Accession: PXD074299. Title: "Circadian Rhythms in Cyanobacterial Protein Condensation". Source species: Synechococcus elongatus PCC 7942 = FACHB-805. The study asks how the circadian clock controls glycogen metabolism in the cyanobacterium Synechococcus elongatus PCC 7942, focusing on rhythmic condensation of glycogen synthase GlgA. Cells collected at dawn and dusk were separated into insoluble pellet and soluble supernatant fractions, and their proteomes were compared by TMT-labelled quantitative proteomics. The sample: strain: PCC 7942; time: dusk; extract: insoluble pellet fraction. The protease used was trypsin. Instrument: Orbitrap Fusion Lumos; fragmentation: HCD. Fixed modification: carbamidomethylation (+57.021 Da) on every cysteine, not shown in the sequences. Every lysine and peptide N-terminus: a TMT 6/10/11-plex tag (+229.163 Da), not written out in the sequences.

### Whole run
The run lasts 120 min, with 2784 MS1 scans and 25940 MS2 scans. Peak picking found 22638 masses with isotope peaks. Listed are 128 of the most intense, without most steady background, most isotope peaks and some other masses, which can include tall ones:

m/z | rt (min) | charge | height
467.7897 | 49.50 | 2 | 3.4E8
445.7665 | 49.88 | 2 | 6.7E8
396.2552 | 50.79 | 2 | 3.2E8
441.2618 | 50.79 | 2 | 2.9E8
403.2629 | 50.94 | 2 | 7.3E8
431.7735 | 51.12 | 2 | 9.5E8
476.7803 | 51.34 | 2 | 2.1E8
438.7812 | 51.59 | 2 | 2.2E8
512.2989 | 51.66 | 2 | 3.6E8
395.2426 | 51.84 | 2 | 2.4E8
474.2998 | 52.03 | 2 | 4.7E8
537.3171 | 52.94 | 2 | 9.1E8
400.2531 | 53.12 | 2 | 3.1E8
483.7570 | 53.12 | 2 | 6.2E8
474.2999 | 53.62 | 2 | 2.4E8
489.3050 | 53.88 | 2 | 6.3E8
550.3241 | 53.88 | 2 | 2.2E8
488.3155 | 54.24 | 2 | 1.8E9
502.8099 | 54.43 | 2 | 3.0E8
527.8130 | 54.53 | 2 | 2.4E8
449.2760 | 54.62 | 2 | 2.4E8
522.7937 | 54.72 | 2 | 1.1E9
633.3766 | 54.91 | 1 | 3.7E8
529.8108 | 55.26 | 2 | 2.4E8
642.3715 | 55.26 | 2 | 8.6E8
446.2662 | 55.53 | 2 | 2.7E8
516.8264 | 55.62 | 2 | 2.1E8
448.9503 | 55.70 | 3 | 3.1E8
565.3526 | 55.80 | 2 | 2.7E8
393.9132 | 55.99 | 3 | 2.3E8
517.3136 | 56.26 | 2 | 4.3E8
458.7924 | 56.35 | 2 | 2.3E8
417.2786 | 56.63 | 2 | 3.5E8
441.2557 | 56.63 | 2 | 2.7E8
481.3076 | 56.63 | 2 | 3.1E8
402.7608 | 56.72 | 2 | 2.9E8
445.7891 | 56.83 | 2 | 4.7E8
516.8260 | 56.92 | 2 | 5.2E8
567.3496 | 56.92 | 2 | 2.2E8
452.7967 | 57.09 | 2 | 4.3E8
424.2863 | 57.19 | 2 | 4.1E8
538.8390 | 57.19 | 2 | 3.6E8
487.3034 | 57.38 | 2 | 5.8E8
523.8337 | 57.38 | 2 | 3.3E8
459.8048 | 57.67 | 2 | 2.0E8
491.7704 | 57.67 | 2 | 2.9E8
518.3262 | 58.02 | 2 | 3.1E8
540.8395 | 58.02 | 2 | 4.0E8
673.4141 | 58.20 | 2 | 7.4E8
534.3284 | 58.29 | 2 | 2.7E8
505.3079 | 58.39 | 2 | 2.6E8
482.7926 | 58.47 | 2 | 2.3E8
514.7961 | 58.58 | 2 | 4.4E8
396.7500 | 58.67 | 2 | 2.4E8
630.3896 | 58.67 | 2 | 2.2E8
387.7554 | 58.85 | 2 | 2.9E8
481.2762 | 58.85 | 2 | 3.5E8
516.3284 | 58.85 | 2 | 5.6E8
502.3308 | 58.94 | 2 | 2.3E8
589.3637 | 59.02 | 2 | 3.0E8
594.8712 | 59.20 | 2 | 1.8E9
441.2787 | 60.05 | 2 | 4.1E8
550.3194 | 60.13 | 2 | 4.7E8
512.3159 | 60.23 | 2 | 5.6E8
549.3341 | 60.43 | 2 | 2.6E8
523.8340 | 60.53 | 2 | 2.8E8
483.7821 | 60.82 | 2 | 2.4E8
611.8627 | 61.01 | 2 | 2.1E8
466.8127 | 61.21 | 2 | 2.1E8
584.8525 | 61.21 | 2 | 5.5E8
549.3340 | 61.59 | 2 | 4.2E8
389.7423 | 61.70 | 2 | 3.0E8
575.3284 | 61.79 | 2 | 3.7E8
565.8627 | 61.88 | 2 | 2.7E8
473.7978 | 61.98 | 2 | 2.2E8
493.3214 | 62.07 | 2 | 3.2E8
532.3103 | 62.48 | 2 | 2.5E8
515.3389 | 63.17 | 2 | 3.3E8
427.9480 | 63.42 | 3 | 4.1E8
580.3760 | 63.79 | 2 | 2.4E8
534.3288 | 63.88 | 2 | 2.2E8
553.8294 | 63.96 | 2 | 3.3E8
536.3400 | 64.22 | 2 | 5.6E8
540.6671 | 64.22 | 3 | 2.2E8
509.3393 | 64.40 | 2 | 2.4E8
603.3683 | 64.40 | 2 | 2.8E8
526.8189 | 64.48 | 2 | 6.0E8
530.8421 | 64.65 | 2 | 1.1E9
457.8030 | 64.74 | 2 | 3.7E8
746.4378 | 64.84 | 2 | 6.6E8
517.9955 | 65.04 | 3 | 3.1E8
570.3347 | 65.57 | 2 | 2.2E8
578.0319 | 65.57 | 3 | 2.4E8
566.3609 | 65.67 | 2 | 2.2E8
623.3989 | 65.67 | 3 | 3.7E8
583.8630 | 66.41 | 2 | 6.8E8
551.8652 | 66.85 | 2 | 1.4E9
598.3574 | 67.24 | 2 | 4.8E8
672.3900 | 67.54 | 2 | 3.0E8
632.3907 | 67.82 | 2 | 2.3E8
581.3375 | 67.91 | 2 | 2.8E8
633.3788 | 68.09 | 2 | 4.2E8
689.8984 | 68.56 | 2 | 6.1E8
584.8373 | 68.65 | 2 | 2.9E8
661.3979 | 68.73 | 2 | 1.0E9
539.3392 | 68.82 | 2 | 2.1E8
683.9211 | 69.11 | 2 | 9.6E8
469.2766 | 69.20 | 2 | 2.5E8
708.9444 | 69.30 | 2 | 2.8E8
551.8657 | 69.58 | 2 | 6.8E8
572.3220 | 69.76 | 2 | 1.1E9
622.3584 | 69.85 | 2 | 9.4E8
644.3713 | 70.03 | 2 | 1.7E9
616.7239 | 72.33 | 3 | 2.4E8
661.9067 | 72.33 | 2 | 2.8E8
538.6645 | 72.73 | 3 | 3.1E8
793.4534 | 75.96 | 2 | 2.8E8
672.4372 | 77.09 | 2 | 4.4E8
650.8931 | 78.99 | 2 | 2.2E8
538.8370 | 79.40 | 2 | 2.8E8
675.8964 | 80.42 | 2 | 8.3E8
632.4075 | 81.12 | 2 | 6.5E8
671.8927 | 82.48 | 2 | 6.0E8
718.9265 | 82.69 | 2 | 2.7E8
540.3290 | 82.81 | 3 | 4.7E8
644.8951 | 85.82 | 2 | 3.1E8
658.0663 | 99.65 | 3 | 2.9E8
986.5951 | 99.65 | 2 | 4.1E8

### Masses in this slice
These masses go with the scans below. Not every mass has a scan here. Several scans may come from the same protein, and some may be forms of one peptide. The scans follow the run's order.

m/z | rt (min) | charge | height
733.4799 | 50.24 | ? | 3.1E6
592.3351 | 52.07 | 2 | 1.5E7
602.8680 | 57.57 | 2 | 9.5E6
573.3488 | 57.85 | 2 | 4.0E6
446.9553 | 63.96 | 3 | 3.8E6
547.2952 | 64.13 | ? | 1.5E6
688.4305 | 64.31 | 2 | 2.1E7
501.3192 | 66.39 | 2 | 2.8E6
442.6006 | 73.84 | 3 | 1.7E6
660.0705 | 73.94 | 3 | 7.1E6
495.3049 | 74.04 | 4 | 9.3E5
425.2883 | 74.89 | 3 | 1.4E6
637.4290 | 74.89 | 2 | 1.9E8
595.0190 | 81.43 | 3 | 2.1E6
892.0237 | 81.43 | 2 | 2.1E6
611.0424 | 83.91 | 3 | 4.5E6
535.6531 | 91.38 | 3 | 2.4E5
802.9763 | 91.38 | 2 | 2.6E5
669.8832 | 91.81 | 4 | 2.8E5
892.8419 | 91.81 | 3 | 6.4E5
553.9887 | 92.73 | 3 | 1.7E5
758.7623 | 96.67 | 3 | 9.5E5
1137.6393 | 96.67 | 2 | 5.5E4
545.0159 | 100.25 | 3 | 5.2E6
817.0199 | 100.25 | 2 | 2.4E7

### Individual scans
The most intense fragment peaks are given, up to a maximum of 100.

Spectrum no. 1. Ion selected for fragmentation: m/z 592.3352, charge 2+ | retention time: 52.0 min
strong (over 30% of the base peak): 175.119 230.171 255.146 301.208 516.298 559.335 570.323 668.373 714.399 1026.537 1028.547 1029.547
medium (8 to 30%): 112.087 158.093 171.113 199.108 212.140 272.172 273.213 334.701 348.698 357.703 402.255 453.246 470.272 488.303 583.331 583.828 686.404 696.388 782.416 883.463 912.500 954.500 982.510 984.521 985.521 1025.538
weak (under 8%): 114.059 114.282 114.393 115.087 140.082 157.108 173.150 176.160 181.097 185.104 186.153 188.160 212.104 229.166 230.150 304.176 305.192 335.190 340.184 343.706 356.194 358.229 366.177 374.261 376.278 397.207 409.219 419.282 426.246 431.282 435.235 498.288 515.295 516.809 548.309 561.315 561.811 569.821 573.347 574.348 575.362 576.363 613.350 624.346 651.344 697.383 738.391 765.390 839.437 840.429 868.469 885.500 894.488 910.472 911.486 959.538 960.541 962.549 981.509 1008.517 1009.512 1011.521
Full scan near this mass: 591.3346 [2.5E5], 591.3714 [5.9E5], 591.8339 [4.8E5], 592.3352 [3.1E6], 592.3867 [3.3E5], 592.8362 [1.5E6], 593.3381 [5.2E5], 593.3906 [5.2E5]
Annotation: 175.119 (y1 +R), 272.172 (y2 +P), 470.272 (y4 +PT), 668.373 (y6 +PT), 782.416 (y7 +N), 883.463 (y8 +T), 301.208 (b1 +A), 402.255 (b2 +T), 516.298 (b3 +N), 613.350 (b4 +P), 714.399 (b5 +T), 912.500 (b7 +PT), 157.108 (y1-H2O), 158.093 (y1-NH3), 255.146 (y2-NH3), 356.194 (y3-NH3), 453.246 (y4-NH3), 651.344 (y6-NH3), 765.390 (y7-NH3), 498.288 (b3-H2O), 696.388 (b5-H2O), 894.488 (b7-H2O), 273.213 (a1), 374.261 (a2), 488.303 (a3), 686.404 (a5), 583.331 (precursor-H2O++), 583.828 (precursor-NH3++), 171.113 (PT-CO internal), 181.097 (PT-H2O internal), 199.108 (PT internal), 212.104 (NP internal), 397.207 (PTPT internal), 112.087 (imm(R-NH3)), 230.171 (intact tag), 697.383 (b5-H2O 13C)
Assignment: ATNPTPTPR
Estimated probability: 99%
Other contenders: none in contention

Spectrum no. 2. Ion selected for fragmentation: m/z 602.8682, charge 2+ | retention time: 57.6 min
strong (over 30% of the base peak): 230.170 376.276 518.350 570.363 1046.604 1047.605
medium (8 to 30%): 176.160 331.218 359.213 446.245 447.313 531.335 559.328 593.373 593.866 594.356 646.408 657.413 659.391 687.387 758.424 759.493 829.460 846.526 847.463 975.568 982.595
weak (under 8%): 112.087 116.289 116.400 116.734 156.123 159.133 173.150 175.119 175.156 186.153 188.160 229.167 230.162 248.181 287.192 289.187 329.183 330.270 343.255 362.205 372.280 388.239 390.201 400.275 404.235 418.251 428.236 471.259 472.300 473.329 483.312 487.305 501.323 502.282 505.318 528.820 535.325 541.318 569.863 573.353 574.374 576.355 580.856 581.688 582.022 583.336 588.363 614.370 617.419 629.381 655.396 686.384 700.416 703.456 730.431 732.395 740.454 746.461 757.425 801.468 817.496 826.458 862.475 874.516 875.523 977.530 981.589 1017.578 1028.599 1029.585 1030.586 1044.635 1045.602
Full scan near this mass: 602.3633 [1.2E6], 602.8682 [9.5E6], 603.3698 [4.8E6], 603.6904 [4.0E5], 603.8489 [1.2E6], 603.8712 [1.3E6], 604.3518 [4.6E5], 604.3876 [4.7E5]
Annotation: 376.276 (y1 +K), 447.313 (y2 +A), 518.350 (y3 +A), 646.408 (y4 +Q), 759.493 (y5 +L), 846.526 (y6 +S), 359.213 (b1 +E), 446.245 (b2 +S), 559.328 (b3 +L), 687.387 (b4 +Q), 758.424 (b5 +A), 829.460 (b6 +A), 501.323 (y3-NH3), 629.381 (y4-NH3), 428.236 (b2-H2O), 541.318 (b3-H2O), 331.218 (a1), 418.251 (a2), 531.335 (a3), 659.391 (a4), 730.431 (a5), 801.468 (a6), 593.866 (precursor-H2O++), 594.356 (precursor-NH3++), 329.183 (SLQ internal), 230.170 (intact tag)
Assignment: ESLQAAK
Estimated probability: 99%
Other contenders: none in contention

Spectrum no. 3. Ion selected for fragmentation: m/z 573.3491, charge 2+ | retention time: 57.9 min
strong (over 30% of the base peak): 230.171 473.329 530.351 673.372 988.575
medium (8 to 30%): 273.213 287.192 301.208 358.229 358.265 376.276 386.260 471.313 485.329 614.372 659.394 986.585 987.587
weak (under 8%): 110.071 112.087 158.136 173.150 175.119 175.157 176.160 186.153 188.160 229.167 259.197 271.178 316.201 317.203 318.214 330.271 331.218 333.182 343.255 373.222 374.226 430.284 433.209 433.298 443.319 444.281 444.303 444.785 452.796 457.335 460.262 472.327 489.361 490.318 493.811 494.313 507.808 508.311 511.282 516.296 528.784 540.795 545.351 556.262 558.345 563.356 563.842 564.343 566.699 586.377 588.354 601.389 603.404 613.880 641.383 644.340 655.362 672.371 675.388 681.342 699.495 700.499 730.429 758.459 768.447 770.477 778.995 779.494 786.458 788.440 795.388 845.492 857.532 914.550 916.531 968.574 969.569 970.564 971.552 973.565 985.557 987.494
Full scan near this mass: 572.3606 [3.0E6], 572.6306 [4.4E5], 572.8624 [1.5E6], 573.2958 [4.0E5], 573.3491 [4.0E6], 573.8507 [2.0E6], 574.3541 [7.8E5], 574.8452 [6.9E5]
Annotation: 376.276 (y1 +K), 473.329 (y2 +P), 588.354 (y3 +D), 675.388 (y4 +S), 845.492 (y6 +GL), 301.208 (b1 +A), 358.229 (b2 +G), 471.313 (b3 +L), 558.345 (b4 +S), 673.372 (b5 +D), 358.265 (y1-H2O), 655.362 (b5-H2O), 273.213 (a1), 443.319 (a3), 564.343 (precursor-H2O++), 230.171 (intact tag)
Assignment: AGLSDPK
Estimated probability: 99%
Other contenders: none in contention
Apparently also in the isolation window: GVVEPGK (2+, m/z 572.36): 386.260 (b2), 433.298 (y2), 485.329 (b3), 530.351 (y3), 614.372 (b4), 659.394 (y4), 758.459 (y5), 768.447 (b6), 857.532 (y6)

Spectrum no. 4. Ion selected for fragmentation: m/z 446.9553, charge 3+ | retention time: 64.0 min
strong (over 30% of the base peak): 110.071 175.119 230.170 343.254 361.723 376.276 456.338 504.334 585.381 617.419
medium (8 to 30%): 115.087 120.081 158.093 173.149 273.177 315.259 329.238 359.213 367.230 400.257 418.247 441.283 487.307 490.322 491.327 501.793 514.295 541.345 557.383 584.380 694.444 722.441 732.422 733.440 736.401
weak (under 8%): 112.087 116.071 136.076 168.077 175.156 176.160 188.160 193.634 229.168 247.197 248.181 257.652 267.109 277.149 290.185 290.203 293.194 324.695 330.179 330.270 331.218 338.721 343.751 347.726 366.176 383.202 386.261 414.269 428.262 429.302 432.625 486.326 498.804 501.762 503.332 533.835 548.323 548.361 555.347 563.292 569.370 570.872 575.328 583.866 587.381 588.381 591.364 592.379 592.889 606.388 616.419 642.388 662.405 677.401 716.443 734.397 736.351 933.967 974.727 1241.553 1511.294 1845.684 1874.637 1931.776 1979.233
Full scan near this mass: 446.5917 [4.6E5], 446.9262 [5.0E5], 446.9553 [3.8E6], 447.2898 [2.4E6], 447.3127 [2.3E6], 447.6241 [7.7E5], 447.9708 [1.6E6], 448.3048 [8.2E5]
Annotation: 376.276 (y1 +K), 504.334 (y2 +Q), 617.419 (y3 +L), 498.804 (y6++ +IEH), 343.254 (b1 +L), 456.338 (b2 +I), 585.381 (b3 +E), 722.441 (b4 +H), 361.723 (b4++), 486.326 (y2-H2O), 487.307 (y2-NH3), 315.259 (a1), 557.383 (a3), 694.444 (a4), 441.283 (precursor-NH3+++), 267.109 (EH internal), 110.071 (imm(H)), 230.170 (intact tag)
Assignment: LIEHLQK
Estimated probability: 99%
Other contenders: none in contention

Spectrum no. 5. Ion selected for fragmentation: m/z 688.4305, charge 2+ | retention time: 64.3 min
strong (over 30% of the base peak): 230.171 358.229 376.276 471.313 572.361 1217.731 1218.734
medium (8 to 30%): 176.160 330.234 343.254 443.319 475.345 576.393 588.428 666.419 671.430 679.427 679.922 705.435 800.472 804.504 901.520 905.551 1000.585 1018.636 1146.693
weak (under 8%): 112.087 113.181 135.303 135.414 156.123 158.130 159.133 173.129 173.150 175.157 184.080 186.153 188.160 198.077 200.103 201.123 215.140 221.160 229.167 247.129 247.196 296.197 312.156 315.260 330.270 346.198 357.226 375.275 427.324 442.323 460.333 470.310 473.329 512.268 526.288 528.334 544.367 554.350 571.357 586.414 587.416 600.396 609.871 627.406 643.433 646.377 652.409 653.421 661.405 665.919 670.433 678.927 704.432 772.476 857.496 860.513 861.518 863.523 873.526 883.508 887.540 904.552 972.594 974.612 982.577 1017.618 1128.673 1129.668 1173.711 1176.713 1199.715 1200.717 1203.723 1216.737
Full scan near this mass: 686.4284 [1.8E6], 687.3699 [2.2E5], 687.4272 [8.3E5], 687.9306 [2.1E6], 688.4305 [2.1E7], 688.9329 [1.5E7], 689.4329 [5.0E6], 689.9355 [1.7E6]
Annotation: 376.276 (y1 +K), 475.345 (y2 +V), 576.393 (y3 +T), 705.435 (y4 +E), 804.504 (y5 +V), 905.551 (y6 +T), 1018.636 (y7 +L), 358.229 (b1 +Q), 471.313 (b2 +L), 572.361 (b3 +T), 671.430 (b4 +V), 800.472 (b5 +E), 901.520 (b6 +T), 1000.585 (b7 +V), 887.540 (y6-H2O), 554.350 (b3-H2O), 653.421 (b4-H2O), 883.508 (b6-H2O), 982.577 (b7-H2O), 330.234 (a1), 443.319 (a2), 544.367 (a3), 643.433 (a4), 772.476 (a5), 873.526 (a6), 972.594 (a7), 679.427 (precursor-H2O++), 679.922 (precursor-NH3++), 173.129 (TV-CO internal), 201.123 (TV internal), 215.140 (LT internal), 230.171 (intact tag)
Assignment: QLTVETVK
Estimated probability: 99%
Other contenders: none in contention

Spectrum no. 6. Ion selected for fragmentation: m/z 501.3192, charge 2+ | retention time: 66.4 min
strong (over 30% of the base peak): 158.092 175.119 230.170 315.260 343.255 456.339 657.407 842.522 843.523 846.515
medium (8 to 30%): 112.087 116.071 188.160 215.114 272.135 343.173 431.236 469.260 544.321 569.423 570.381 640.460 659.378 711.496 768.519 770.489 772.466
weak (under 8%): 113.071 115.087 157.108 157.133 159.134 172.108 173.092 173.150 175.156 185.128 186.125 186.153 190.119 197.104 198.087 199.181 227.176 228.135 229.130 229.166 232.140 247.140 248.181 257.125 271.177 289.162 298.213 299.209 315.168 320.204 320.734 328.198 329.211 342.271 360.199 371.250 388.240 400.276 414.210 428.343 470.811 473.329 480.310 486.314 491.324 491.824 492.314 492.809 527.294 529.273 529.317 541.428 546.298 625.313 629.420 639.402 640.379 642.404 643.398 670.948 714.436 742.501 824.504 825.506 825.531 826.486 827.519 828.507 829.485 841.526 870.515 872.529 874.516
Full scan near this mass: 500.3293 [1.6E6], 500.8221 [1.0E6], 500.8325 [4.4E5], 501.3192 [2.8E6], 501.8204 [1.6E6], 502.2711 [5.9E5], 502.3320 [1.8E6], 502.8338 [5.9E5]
Annotation: 175.119 (y1 +R), 232.140 (y2 +G), 546.298 (y5 +NSL), 659.378 (y6 +I), 343.255 (b1 +L), 456.339 (b2 +I), 570.381 (b3 +N), 657.407 (b4 +S), 827.519 (b6 +LG), 157.108 (y1-H2O), 158.092 (y1-NH3), 215.114 (y2-NH3), 328.198 (y3-NH3), 529.273 (y5-NH3), 639.402 (b4-H2O), 315.260 (a1), 428.343 (a2), 629.420 (a4), 492.314 (precursor-H2O++), 492.809 (precursor-NH3++), 315.168 (INS internal), 112.087 (imm(R-NH3)), 230.170 (intact tag)
Assignment: LINSLGR
Estimated probability: 90%
Other contenders: none in contention

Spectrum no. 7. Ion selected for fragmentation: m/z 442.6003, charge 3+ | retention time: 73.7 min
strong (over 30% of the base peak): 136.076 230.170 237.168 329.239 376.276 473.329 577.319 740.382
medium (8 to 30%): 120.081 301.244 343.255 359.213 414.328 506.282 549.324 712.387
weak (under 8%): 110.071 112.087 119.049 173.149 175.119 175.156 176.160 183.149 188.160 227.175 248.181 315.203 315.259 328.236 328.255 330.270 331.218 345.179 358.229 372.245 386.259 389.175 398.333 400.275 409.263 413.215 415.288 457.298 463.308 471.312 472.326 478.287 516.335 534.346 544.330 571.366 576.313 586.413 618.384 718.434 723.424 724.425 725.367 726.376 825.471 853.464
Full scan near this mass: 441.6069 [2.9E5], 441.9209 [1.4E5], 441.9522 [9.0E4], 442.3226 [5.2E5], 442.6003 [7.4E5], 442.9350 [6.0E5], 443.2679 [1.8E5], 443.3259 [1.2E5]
Annotation: 376.276 (y1 +K), 473.329 (y2 +P), 237.168 (y2++), 586.413 (y3 +L), 359.213 (b1 +E), 506.282 (b2 +F), 577.319 (b3 +A), 740.382 (b4 +Y), 853.464 (b5 +L), 331.218 (a1), 478.287 (a2), 549.324 (a3), 712.387 (a4), 825.471 (a5), 120.081 (imm(F)), 136.076 (imm(Y)), 230.170 (intact tag)
Assignment: EFAYLPK
Estimated probability: 99%
Other contenders: none in contention

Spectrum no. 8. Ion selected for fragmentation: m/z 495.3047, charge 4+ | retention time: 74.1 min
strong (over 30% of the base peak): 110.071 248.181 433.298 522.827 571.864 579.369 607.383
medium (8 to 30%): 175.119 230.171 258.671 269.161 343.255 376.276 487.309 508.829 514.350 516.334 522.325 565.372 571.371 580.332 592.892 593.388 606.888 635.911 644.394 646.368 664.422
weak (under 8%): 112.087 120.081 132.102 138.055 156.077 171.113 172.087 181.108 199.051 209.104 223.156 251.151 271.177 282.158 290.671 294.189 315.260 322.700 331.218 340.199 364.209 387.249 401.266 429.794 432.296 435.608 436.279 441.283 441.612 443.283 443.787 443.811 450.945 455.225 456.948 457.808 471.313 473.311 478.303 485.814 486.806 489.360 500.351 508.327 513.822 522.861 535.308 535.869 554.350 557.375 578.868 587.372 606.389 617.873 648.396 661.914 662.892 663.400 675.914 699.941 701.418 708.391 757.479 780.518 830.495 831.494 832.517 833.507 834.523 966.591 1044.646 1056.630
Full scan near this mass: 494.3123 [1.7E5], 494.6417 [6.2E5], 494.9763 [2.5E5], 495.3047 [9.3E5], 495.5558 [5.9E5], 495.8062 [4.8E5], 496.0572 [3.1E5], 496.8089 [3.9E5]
Annotation: 376.276 (y1 +K), 433.298 (y2 +G), 580.332 (y3 +M(ox)), 290.671 (y3++), 708.391 (y5 +GA), 387.249 (b3++ +KGE), 487.309 (b5++ +LS), 1044.646 (b6 +A), 522.827 (b6++), 579.369 (b7++ +I), 635.911 (b8++ +L), 664.422 (b9++ +G), 699.941 (b10++ +A), 516.334 (y3-CH4SO), 258.671 (y3-CH4SO++), 282.158 (y3-NH3++), 587.372 (y4-CH4SO), 644.394 (y5-CH4SO), 757.479 (y6-CH4SO), 478.303 (b5-H2O++), 513.822 (b6-H2O++), 230.171 (intact tag)
Assignment: KGELSAILGAM(ox)GK
Estimated probability: 99%
Other contenders: none in contention

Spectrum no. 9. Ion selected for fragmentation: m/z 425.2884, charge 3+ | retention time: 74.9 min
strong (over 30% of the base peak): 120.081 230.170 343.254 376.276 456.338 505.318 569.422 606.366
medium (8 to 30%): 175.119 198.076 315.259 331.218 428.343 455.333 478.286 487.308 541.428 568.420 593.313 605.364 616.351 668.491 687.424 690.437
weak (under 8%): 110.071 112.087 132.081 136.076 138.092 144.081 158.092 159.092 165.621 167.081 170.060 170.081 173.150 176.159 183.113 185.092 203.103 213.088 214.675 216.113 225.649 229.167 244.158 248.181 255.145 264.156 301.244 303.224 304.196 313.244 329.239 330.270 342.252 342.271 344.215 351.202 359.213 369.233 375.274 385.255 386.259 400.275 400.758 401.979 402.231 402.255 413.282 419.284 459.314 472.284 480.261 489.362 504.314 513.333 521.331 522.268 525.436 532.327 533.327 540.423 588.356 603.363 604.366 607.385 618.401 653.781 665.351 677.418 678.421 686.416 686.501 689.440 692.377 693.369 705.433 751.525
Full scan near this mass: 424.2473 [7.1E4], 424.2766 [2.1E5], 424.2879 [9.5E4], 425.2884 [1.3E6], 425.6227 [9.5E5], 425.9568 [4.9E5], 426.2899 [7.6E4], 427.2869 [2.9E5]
Annotation: 376.276 (y1 +K), 505.318 (y2 +E), 606.366 (y3 +T), 705.433 (y4 +V), 343.254 (b1 +L), 456.338 (b2 +I), 569.422 (b3 +I), 668.491 (b4 +V), 487.308 (y2-H2O), 244.158 (y2-H2O++), 588.356 (y3-H2O), 687.424 (y4-H2O), 344.215 (y4-H2O++), 400.758 (y5-H2O++), 751.525 (b5-H2O), 315.259 (a1), 428.343 (a2), 541.428 (a3), 419.284 (precursor-H2O+++), 230.170 (intact tag)
Assignment: LIIVTEK
Estimated probability: 99%
Other contenders: none in contention

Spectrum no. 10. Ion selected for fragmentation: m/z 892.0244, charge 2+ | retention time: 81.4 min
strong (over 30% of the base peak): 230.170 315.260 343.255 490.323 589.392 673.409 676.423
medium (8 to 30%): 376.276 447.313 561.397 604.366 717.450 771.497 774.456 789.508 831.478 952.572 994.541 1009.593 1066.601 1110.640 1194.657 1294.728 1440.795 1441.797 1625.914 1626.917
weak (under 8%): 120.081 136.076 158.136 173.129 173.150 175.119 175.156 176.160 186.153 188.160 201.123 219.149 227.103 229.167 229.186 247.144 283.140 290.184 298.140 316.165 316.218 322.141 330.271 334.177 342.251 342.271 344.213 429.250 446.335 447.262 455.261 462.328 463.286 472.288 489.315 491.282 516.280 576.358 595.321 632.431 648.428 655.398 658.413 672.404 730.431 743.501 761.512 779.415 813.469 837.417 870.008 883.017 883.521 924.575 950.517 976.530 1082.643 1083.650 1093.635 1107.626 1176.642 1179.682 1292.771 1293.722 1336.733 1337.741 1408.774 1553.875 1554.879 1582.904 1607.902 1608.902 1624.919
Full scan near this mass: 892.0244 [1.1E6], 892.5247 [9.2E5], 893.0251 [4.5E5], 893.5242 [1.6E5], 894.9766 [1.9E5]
Annotation: 376.276 (y1 +K), 447.313 (y2 +A), 576.358 (y3 +E), 673.409 (y4 +P), 774.456 (y5 +T), 831.478 (y6 +G), 994.541 (y7 +Y), 1107.626 (y8 +I), 1194.657 (y9 +S), 1293.722 (y10 +V), 1440.795 (y11 +F), 343.255 (b1 +I), 490.323 (b2 +F), 589.392 (b3 +V), 676.423 (b4 +S), 789.508 (b5 +I), 952.572 (b6 +Y), 1009.593 (b7 +G), 1110.640 (b8 +T), 1336.733 (b10 +PE), 655.398 (y4-H2O), 813.469 (y6-H2O), 976.530 (y7-H2O), 1176.642 (y9-H2O), 658.413 (b4-H2O), 771.497 (b5-H2O), 315.260 (a1), 462.328 (a2), 561.397 (a3), 648.428 (a4), 761.512 (a5), 924.575 (a6), 1082.643 (a8), 883.017 (precursor-H2O++), 173.129 (SI-CO internal), 201.123 (SI internal), 219.149 (FV-CO internal), 227.103 (PE internal), 247.144 (FV internal), 298.140 (PEA internal), 316.165 (FVS-H2O internal), 322.141 (YGT internal), 334.177 (FVS internal), 447.262 (FVSI internal), 120.081 (imm(F)), 136.076 (imm(Y)), 230.170 (intact tag), 883.521 (precursor-H2O++ 13C), 1083.650 (a8 13C), 1294.728 (y10 13C), 1337.741 (b10 13C), 1441.797 (y11 13C)
Assignment: IFVSIYGTPEAK
Estimated probability: 99%
Other contenders: none in contention
Apparently also in the isolation window: NFLLPQGLAQPVTR (2+, m/z 892.02): 175.119 (y1), 472.288 (y4), 491.282 (b2), 604.366 (b3), 717.450 (b4), 1066.601 (y10), 1179.682 (y11), 1292.771 (y12)

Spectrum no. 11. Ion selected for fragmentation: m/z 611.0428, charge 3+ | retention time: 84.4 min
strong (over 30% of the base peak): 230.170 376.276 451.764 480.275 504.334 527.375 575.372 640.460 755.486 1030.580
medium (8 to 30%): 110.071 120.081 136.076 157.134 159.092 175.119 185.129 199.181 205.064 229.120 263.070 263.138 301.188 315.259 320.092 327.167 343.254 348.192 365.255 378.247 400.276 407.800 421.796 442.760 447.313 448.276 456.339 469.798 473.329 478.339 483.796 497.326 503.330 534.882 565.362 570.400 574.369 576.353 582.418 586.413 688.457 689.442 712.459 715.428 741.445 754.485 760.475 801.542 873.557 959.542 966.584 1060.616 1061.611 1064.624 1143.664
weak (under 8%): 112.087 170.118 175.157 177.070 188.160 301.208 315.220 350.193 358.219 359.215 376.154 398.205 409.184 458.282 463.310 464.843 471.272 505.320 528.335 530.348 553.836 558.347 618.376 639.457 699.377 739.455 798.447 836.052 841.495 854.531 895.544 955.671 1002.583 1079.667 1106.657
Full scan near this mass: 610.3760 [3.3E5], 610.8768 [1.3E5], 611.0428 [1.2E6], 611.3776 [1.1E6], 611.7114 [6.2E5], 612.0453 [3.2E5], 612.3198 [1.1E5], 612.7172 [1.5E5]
Annotation: 376.276 (y1 +K), 447.313 (y2 +A), 504.334 (y3 +G), 575.372 (y4 +A), 688.457 (y5 +I), 801.542 (y6 +L), 343.254 (b1 +L), 456.339 (b2 +I), 527.375 (b3 +A), 640.460 (b4 +L), 755.486 (b5 +D), 959.542 (b7 +M(ox)G), 1030.580 (b8 +A), 1143.664 (b9 +L), 558.347 (y4-NH3), 895.544 (b7-CH4SO), 966.584 (b8-CH4SO), 1079.667 (b9-CH4SO), 315.259 (a1), 1002.583 (a8), 320.092 (DM(ox)G internal), 376.154 (LDM(ox) internal), 230.170 (intact tag)
Assignment: LIALDM(ox)GALIAGAK
Estimated probability: 99%
Other contenders: none in contention

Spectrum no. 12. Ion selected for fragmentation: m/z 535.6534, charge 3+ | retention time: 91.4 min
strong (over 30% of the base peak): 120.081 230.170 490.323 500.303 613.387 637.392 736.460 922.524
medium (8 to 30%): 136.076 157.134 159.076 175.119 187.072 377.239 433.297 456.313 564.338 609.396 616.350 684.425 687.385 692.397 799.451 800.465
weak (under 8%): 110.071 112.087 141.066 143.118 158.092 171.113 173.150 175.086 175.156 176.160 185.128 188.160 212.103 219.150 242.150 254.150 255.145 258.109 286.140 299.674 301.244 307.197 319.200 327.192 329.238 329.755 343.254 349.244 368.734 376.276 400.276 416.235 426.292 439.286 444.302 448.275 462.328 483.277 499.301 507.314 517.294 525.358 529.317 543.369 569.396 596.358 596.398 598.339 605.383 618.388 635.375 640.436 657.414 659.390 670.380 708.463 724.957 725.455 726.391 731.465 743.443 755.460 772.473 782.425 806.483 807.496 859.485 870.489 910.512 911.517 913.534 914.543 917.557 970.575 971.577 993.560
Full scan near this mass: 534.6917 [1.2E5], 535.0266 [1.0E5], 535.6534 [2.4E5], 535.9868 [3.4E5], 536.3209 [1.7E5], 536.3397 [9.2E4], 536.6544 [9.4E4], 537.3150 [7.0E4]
Annotation: 376.276 (y1 +K), 433.297 (y2 +G), 564.338 (y3 +M), 635.375 (y4 +A), 692.397 (y5 +G), 416.235 (b2 +GE), 529.317 (b3 +L), 616.350 (b4 +S), 687.385 (b5 +A), 800.465 (b6 +I), 970.575 (b8 +LG), 598.339 (b4-H2O), 659.390 (a5), 772.473 (a6), 230.170 (intact tag), 971.577 (b8 13C)
Assignment: GELSAILGAMGK
Estimated probability: 90%
Other contenders: none in contention

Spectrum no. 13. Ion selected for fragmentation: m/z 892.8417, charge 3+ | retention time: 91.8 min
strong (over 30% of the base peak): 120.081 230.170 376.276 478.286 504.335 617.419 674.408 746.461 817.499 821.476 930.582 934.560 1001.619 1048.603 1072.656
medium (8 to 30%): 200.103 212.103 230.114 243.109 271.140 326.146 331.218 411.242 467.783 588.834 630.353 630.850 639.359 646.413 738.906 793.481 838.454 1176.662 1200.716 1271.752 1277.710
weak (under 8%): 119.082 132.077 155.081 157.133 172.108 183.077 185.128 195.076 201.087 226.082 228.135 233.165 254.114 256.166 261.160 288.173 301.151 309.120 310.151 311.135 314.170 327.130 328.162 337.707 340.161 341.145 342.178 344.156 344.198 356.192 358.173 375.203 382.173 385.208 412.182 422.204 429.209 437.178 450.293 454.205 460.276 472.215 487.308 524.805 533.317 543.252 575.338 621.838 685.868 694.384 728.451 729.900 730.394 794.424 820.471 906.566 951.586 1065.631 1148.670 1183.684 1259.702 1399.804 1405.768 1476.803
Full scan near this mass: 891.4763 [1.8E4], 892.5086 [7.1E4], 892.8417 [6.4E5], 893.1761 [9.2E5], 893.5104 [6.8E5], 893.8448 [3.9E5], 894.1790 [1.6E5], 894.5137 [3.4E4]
Annotation: 376.276 (y1 +K), 504.335 (y2 +Q), 617.419 (y3 +L), 746.461 (y4 +E), 817.499 (y5 +A), 930.582 (y6 +L), 1001.619 (y7 +A), 1072.656 (y8 +A), 1200.716 (y9 +Q), 1271.752 (y10 +A), 1399.804 (y11 +Q), 331.218 (b1 +T), 478.286 (b2 +F), 575.338 (b3 +P), 674.408 (b4 +V), 821.476 (b5 +F), 934.560 (b6 +I), 1048.603 (b7 +N), 1176.662 (b8 +Q), 1277.710 (b9 +T), 1405.768 (b10 +Q), 1476.803 (b11 +A), 487.308 (y2-NH3), 728.451 (y4-H2O), 1183.684 (y9-NH3), 460.276 (b2-H2O), 1259.702 (b9-H2O), 450.293 (a2), 646.413 (a4), 793.481 (a5), 906.566 (a6), 1148.670 (a8), 157.133 (AL-CO internal), 172.108 (QA-CO internal), 183.077 (AE-H2O internal), 185.128 (AL internal), 200.103 (QA internal), 201.087 (AE internal), 212.103 (QT-H2O internal), 228.135 (IN internal), 230.114 (QT internal), 233.165 (FI-CO internal), 243.109 (NQ internal), 256.166 (AAL internal), 261.160 (FI internal), 271.140 (AQA internal), 301.151 (TQA internal), 314.170 (LAE internal), 326.146 (NQT-H2O internal), 328.162 (QAQ internal), 340.161 (QTQ-H2O internal), 342.178 (AQAA internal), 344.156 (NQT internal), 344.198 (FPV internal), 356.192 (INQ internal), 358.173 (QTQ internal), 375.203 (FIN internal), 385.208 (ALAE internal), 429.209 (QTQA internal), 472.215 (NQTQ internal), 120.081 (imm(F)), 230.170 (intact tag)
Assignment: TFPVFINQTQAQAALAELQK
Estimated probability: 99%
Other contenders: none in contention

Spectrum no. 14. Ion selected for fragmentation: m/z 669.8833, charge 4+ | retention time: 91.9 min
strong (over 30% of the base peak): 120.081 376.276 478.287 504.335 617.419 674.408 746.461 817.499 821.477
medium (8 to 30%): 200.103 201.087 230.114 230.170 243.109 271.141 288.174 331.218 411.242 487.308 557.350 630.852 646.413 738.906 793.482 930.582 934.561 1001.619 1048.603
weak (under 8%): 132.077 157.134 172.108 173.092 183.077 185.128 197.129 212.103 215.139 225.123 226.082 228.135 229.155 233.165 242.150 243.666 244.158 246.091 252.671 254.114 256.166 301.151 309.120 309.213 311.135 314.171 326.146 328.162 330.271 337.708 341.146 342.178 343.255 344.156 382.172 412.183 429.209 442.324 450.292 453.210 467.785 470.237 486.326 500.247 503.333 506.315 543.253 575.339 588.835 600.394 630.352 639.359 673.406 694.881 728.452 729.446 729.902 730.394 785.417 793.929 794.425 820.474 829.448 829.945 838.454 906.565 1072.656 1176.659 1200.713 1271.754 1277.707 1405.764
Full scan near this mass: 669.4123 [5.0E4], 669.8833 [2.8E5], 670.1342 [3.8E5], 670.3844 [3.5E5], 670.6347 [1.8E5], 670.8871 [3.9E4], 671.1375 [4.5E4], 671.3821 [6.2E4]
Same neutral mass as scan 13, at another charge and at about the same time. The peaks in common include that scan's y3, y4, y5, y6, y7, y8, y9 and y10.
Annotation: 376.276 (y1 +K), 504.335 (y2 +Q), 252.671 (y2++), 617.419 (y3 +L), 309.213 (y3++), 746.461 (y4 +E), 817.499 (y5 +A), 930.582 (y6 +L), 1001.619 (y7 +A), 1072.656 (y8 +A), 1200.713 (y9 +Q), 1271.754 (y10 +A), 331.218 (b1 +T), 478.287 (b2 +F), 575.339 (b3 +P), 674.408 (b4 +V), 821.477 (b5 +F), 934.561 (b6 +I), 1048.603 (b7 +N), 1176.659 (b8 +Q), 1277.707 (b9 +T), 1405.764 (b10 +Q), 486.326 (y2-H2O), 487.308 (y2-NH3), 244.158 (y2-NH3++), 600.394 (y3-NH3), 728.452 (y4-H2O), 450.292 (a2), 646.413 (a4), 793.482 (a5), 906.565 (a6), 157.134 (AL-CO internal), 172.108 (QA-CO internal), 173.092 (AE-CO internal), 183.077 (AE-H2O internal), 185.128 (AL internal), 197.129 (PV internal), 200.103 (QA internal), 201.087 (AE internal), 212.103 (QT-H2O internal), 228.135 (IN internal), 230.114 (QT internal), 242.150 (LQ internal), 243.109 (NQ internal), 256.166 (AAL internal), 271.141 (AQA internal), 301.151 (TQA internal), 314.171 (LAE internal), 326.146 (NQT-H2O internal), 328.162 (QAQ internal), 342.178 (AQAA internal), 344.156 (NQT internal), 429.209 (QTQA internal), 120.081 (imm(F)), 230.170 (intact tag), 729.446 (y4-H2O 13C)
Assignment: TFPVFINQTQAQAALAELQK
Estimated probability: 99%
Other contenders: none in contention

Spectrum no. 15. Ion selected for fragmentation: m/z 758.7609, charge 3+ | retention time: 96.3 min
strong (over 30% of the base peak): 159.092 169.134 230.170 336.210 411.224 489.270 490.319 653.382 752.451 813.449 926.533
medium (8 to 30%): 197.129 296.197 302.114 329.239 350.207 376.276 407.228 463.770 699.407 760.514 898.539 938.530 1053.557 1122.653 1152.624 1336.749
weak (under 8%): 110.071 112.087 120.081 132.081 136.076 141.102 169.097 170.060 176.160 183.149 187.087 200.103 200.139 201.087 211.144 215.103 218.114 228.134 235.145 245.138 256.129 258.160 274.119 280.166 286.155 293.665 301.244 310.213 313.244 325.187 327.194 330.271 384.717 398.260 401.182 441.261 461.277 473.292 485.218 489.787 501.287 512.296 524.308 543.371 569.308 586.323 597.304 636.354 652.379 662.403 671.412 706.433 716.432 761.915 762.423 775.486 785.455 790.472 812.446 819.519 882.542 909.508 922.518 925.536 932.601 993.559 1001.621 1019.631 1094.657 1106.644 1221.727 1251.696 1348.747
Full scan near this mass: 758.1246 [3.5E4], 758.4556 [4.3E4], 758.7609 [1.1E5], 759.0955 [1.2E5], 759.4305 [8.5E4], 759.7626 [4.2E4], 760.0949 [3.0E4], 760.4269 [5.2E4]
Annotation: 376.276 (y1 +K), 490.319 (y2 +N), 653.382 (y3 +Y), 327.194 (y3++), 752.451 (y4 +V), 938.530 (y5 +W), 1053.557 (y6 +D), 1152.624 (y7 +V), 1251.696 (y8 +V), 1348.747 (y9 +P), 329.239 (b1 +V), 489.270 (b2 +C), 586.323 (b3 +P), 699.407 (b4 +I), 813.449 (b5 +N), 926.533 (b6 +L), 1122.653 (b8 +PV), 1221.727 (b9 +V), 1336.749 (b10 +D), 473.292 (y2-NH3), 636.354 (y3-NH3), 909.508 (b6-NH3), 301.244 (a1), 461.277 (a2), 671.412 (a4), 785.455 (a5), 898.539 (a6), 1094.657 (a8), 169.134 (PV-CO internal), 183.149 (PI-CO internal), 197.129 (PV internal), 200.139 (IN-CO internal), 211.144 (PI internal), 215.103 (VD internal), 228.134 (IN internal), 258.160 (WV-CO internal), 274.119 (DW-CO internal), 286.155 (WV internal), 296.197 (PVV internal), 302.114 (DW internal), 310.213 (LPV internal), 325.187 (PIN internal), 401.182 (VDW internal), 411.224 (PVVD internal), 485.218 (CPIN internal), 597.304 (PVVDW internal), 136.076 (imm(Y)), 159.092 (imm(W)), 230.170 (intact tag)
Assignment: VCPINLPVVDWVYNK
Estimated probability: 99%
Other contenders: none in contention

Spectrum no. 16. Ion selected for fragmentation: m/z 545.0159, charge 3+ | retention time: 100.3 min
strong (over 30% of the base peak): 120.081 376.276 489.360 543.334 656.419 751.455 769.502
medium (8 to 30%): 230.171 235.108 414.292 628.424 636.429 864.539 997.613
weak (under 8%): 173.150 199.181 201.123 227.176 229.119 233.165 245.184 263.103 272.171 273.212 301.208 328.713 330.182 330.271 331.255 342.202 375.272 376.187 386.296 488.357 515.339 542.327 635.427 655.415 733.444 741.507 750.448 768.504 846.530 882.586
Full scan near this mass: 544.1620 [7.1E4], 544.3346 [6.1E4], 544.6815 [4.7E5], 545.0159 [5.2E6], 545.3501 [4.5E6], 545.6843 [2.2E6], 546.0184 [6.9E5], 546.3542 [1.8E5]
Annotation: 376.276 (y1 +K), 489.360 (y2 +L), 245.184 (y2++), 636.429 (y3 +F), 751.455 (y4 +D), 864.539 (y5 +L), 301.208 (b1 +A), 414.292 (b2 +L), 543.334 (b3 +E), 656.419 (b4 +L), 769.502 (b5 +I), 882.586 (b6 +L), 997.613 (b7 +D), 733.444 (y4-H2O), 846.530 (y5-H2O), 273.212 (a1), 386.296 (a2), 515.339 (a3), 628.424 (a4), 741.507 (a5), 199.181 (LI-CO internal), 201.123 (LD-CO internal), 227.176 (LI internal), 229.119 (LD internal), 235.108 (DF-CO internal), 263.103 (DF internal), 342.202 (ILD internal), 376.187 (LDF internal), 120.081 (imm(F)), 230.171 (intact tag)
Assignment: ALELILDFLK
Estimated probability: 99%
Other contenders: none in contention

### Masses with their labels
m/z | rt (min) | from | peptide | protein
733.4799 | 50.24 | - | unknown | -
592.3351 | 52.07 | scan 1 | ATNPTPTPR | Tic22-like (Q31M27)
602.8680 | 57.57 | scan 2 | ESLQAAK | ndhI
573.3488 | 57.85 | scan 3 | AGLSDPK | clpB1
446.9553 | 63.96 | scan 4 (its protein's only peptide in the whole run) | LIEHLQK | recR (rests on one peptide)
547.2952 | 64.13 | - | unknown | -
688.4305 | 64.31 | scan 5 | QLTVETVK | Signal peptide peptidase A. Serine peptidase. MEROPS family S49 (Q31LX3)
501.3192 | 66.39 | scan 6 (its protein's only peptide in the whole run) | LINSLGR | ABC transport system substrate-binding protein (Q31RD6) (rests on one peptide)
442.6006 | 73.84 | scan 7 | EFAYLPK | ndhI
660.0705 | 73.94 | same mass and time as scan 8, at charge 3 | KGELSAILGAM(ox)GK | pheS
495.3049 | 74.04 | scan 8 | KGELSAILGAM(ox)GK | pheS
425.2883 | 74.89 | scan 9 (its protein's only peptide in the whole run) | LIIVTEK | Nitrogen regulatory protein P-II (Q31N63) (rests on one peptide)
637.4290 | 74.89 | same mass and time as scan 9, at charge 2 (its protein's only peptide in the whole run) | LIIVTEK | Nitrogen regulatory protein P-II (Q31N63) (rests on one peptide)
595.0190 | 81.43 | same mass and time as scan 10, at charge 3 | IFVSIYGTPEAK | rbfA
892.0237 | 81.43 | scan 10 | IFVSIYGTPEAK | rbfA
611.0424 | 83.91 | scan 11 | LIALDM(ox)GALIAGAK | clpB1
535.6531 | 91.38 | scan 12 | GELSAILGAMGK | pheS
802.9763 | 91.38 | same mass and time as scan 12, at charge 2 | GELSAILGAMGK | pheS
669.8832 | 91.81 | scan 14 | TFPVFINQTQAQAALAELQK | Tic22-like (Q31M27)
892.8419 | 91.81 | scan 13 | TFPVFINQTQAQAALAELQK | Tic22-like (Q31M27)
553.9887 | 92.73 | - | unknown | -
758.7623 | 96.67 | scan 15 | VCPINLPVVDWVYNK | ndhI
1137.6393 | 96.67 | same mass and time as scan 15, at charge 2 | VCPINLPVVDWVYNK | ndhI
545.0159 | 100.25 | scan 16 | ALELILDFLK | Tic22-like (Q31M27)
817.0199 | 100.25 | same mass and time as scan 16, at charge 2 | ALELILDFLK | Tic22-like (Q31M27)

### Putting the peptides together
- Scans 1, 13, 14 and 16: 3 peptides of Tic22-like (Synpcc7942_1862, Q31M27). These scans cover residues 72-91, 110-119 and 296-304 of its 307 residues.
- Scans 2, 7 and 15: 3 peptides of NAD(P)H-quinone oxidoreductase subunit I (ndhI, Q31NJ5). These scans cover residues 14-20, 73-87 and 160-166 of its 202 residues.
- Scans 3 and 11: 2 peptides of Chaperone protein ClpB 1 (clpB1, P53533). These scans cover residues 239-252 and 595-601 of its 874 residues.
- Scans 8 and 12: 2 peptides of Phenylalanine--tRNA ligase alpha subunit (pheS, Q31LH5). These scans cover residues 43-55 of its 333 residues.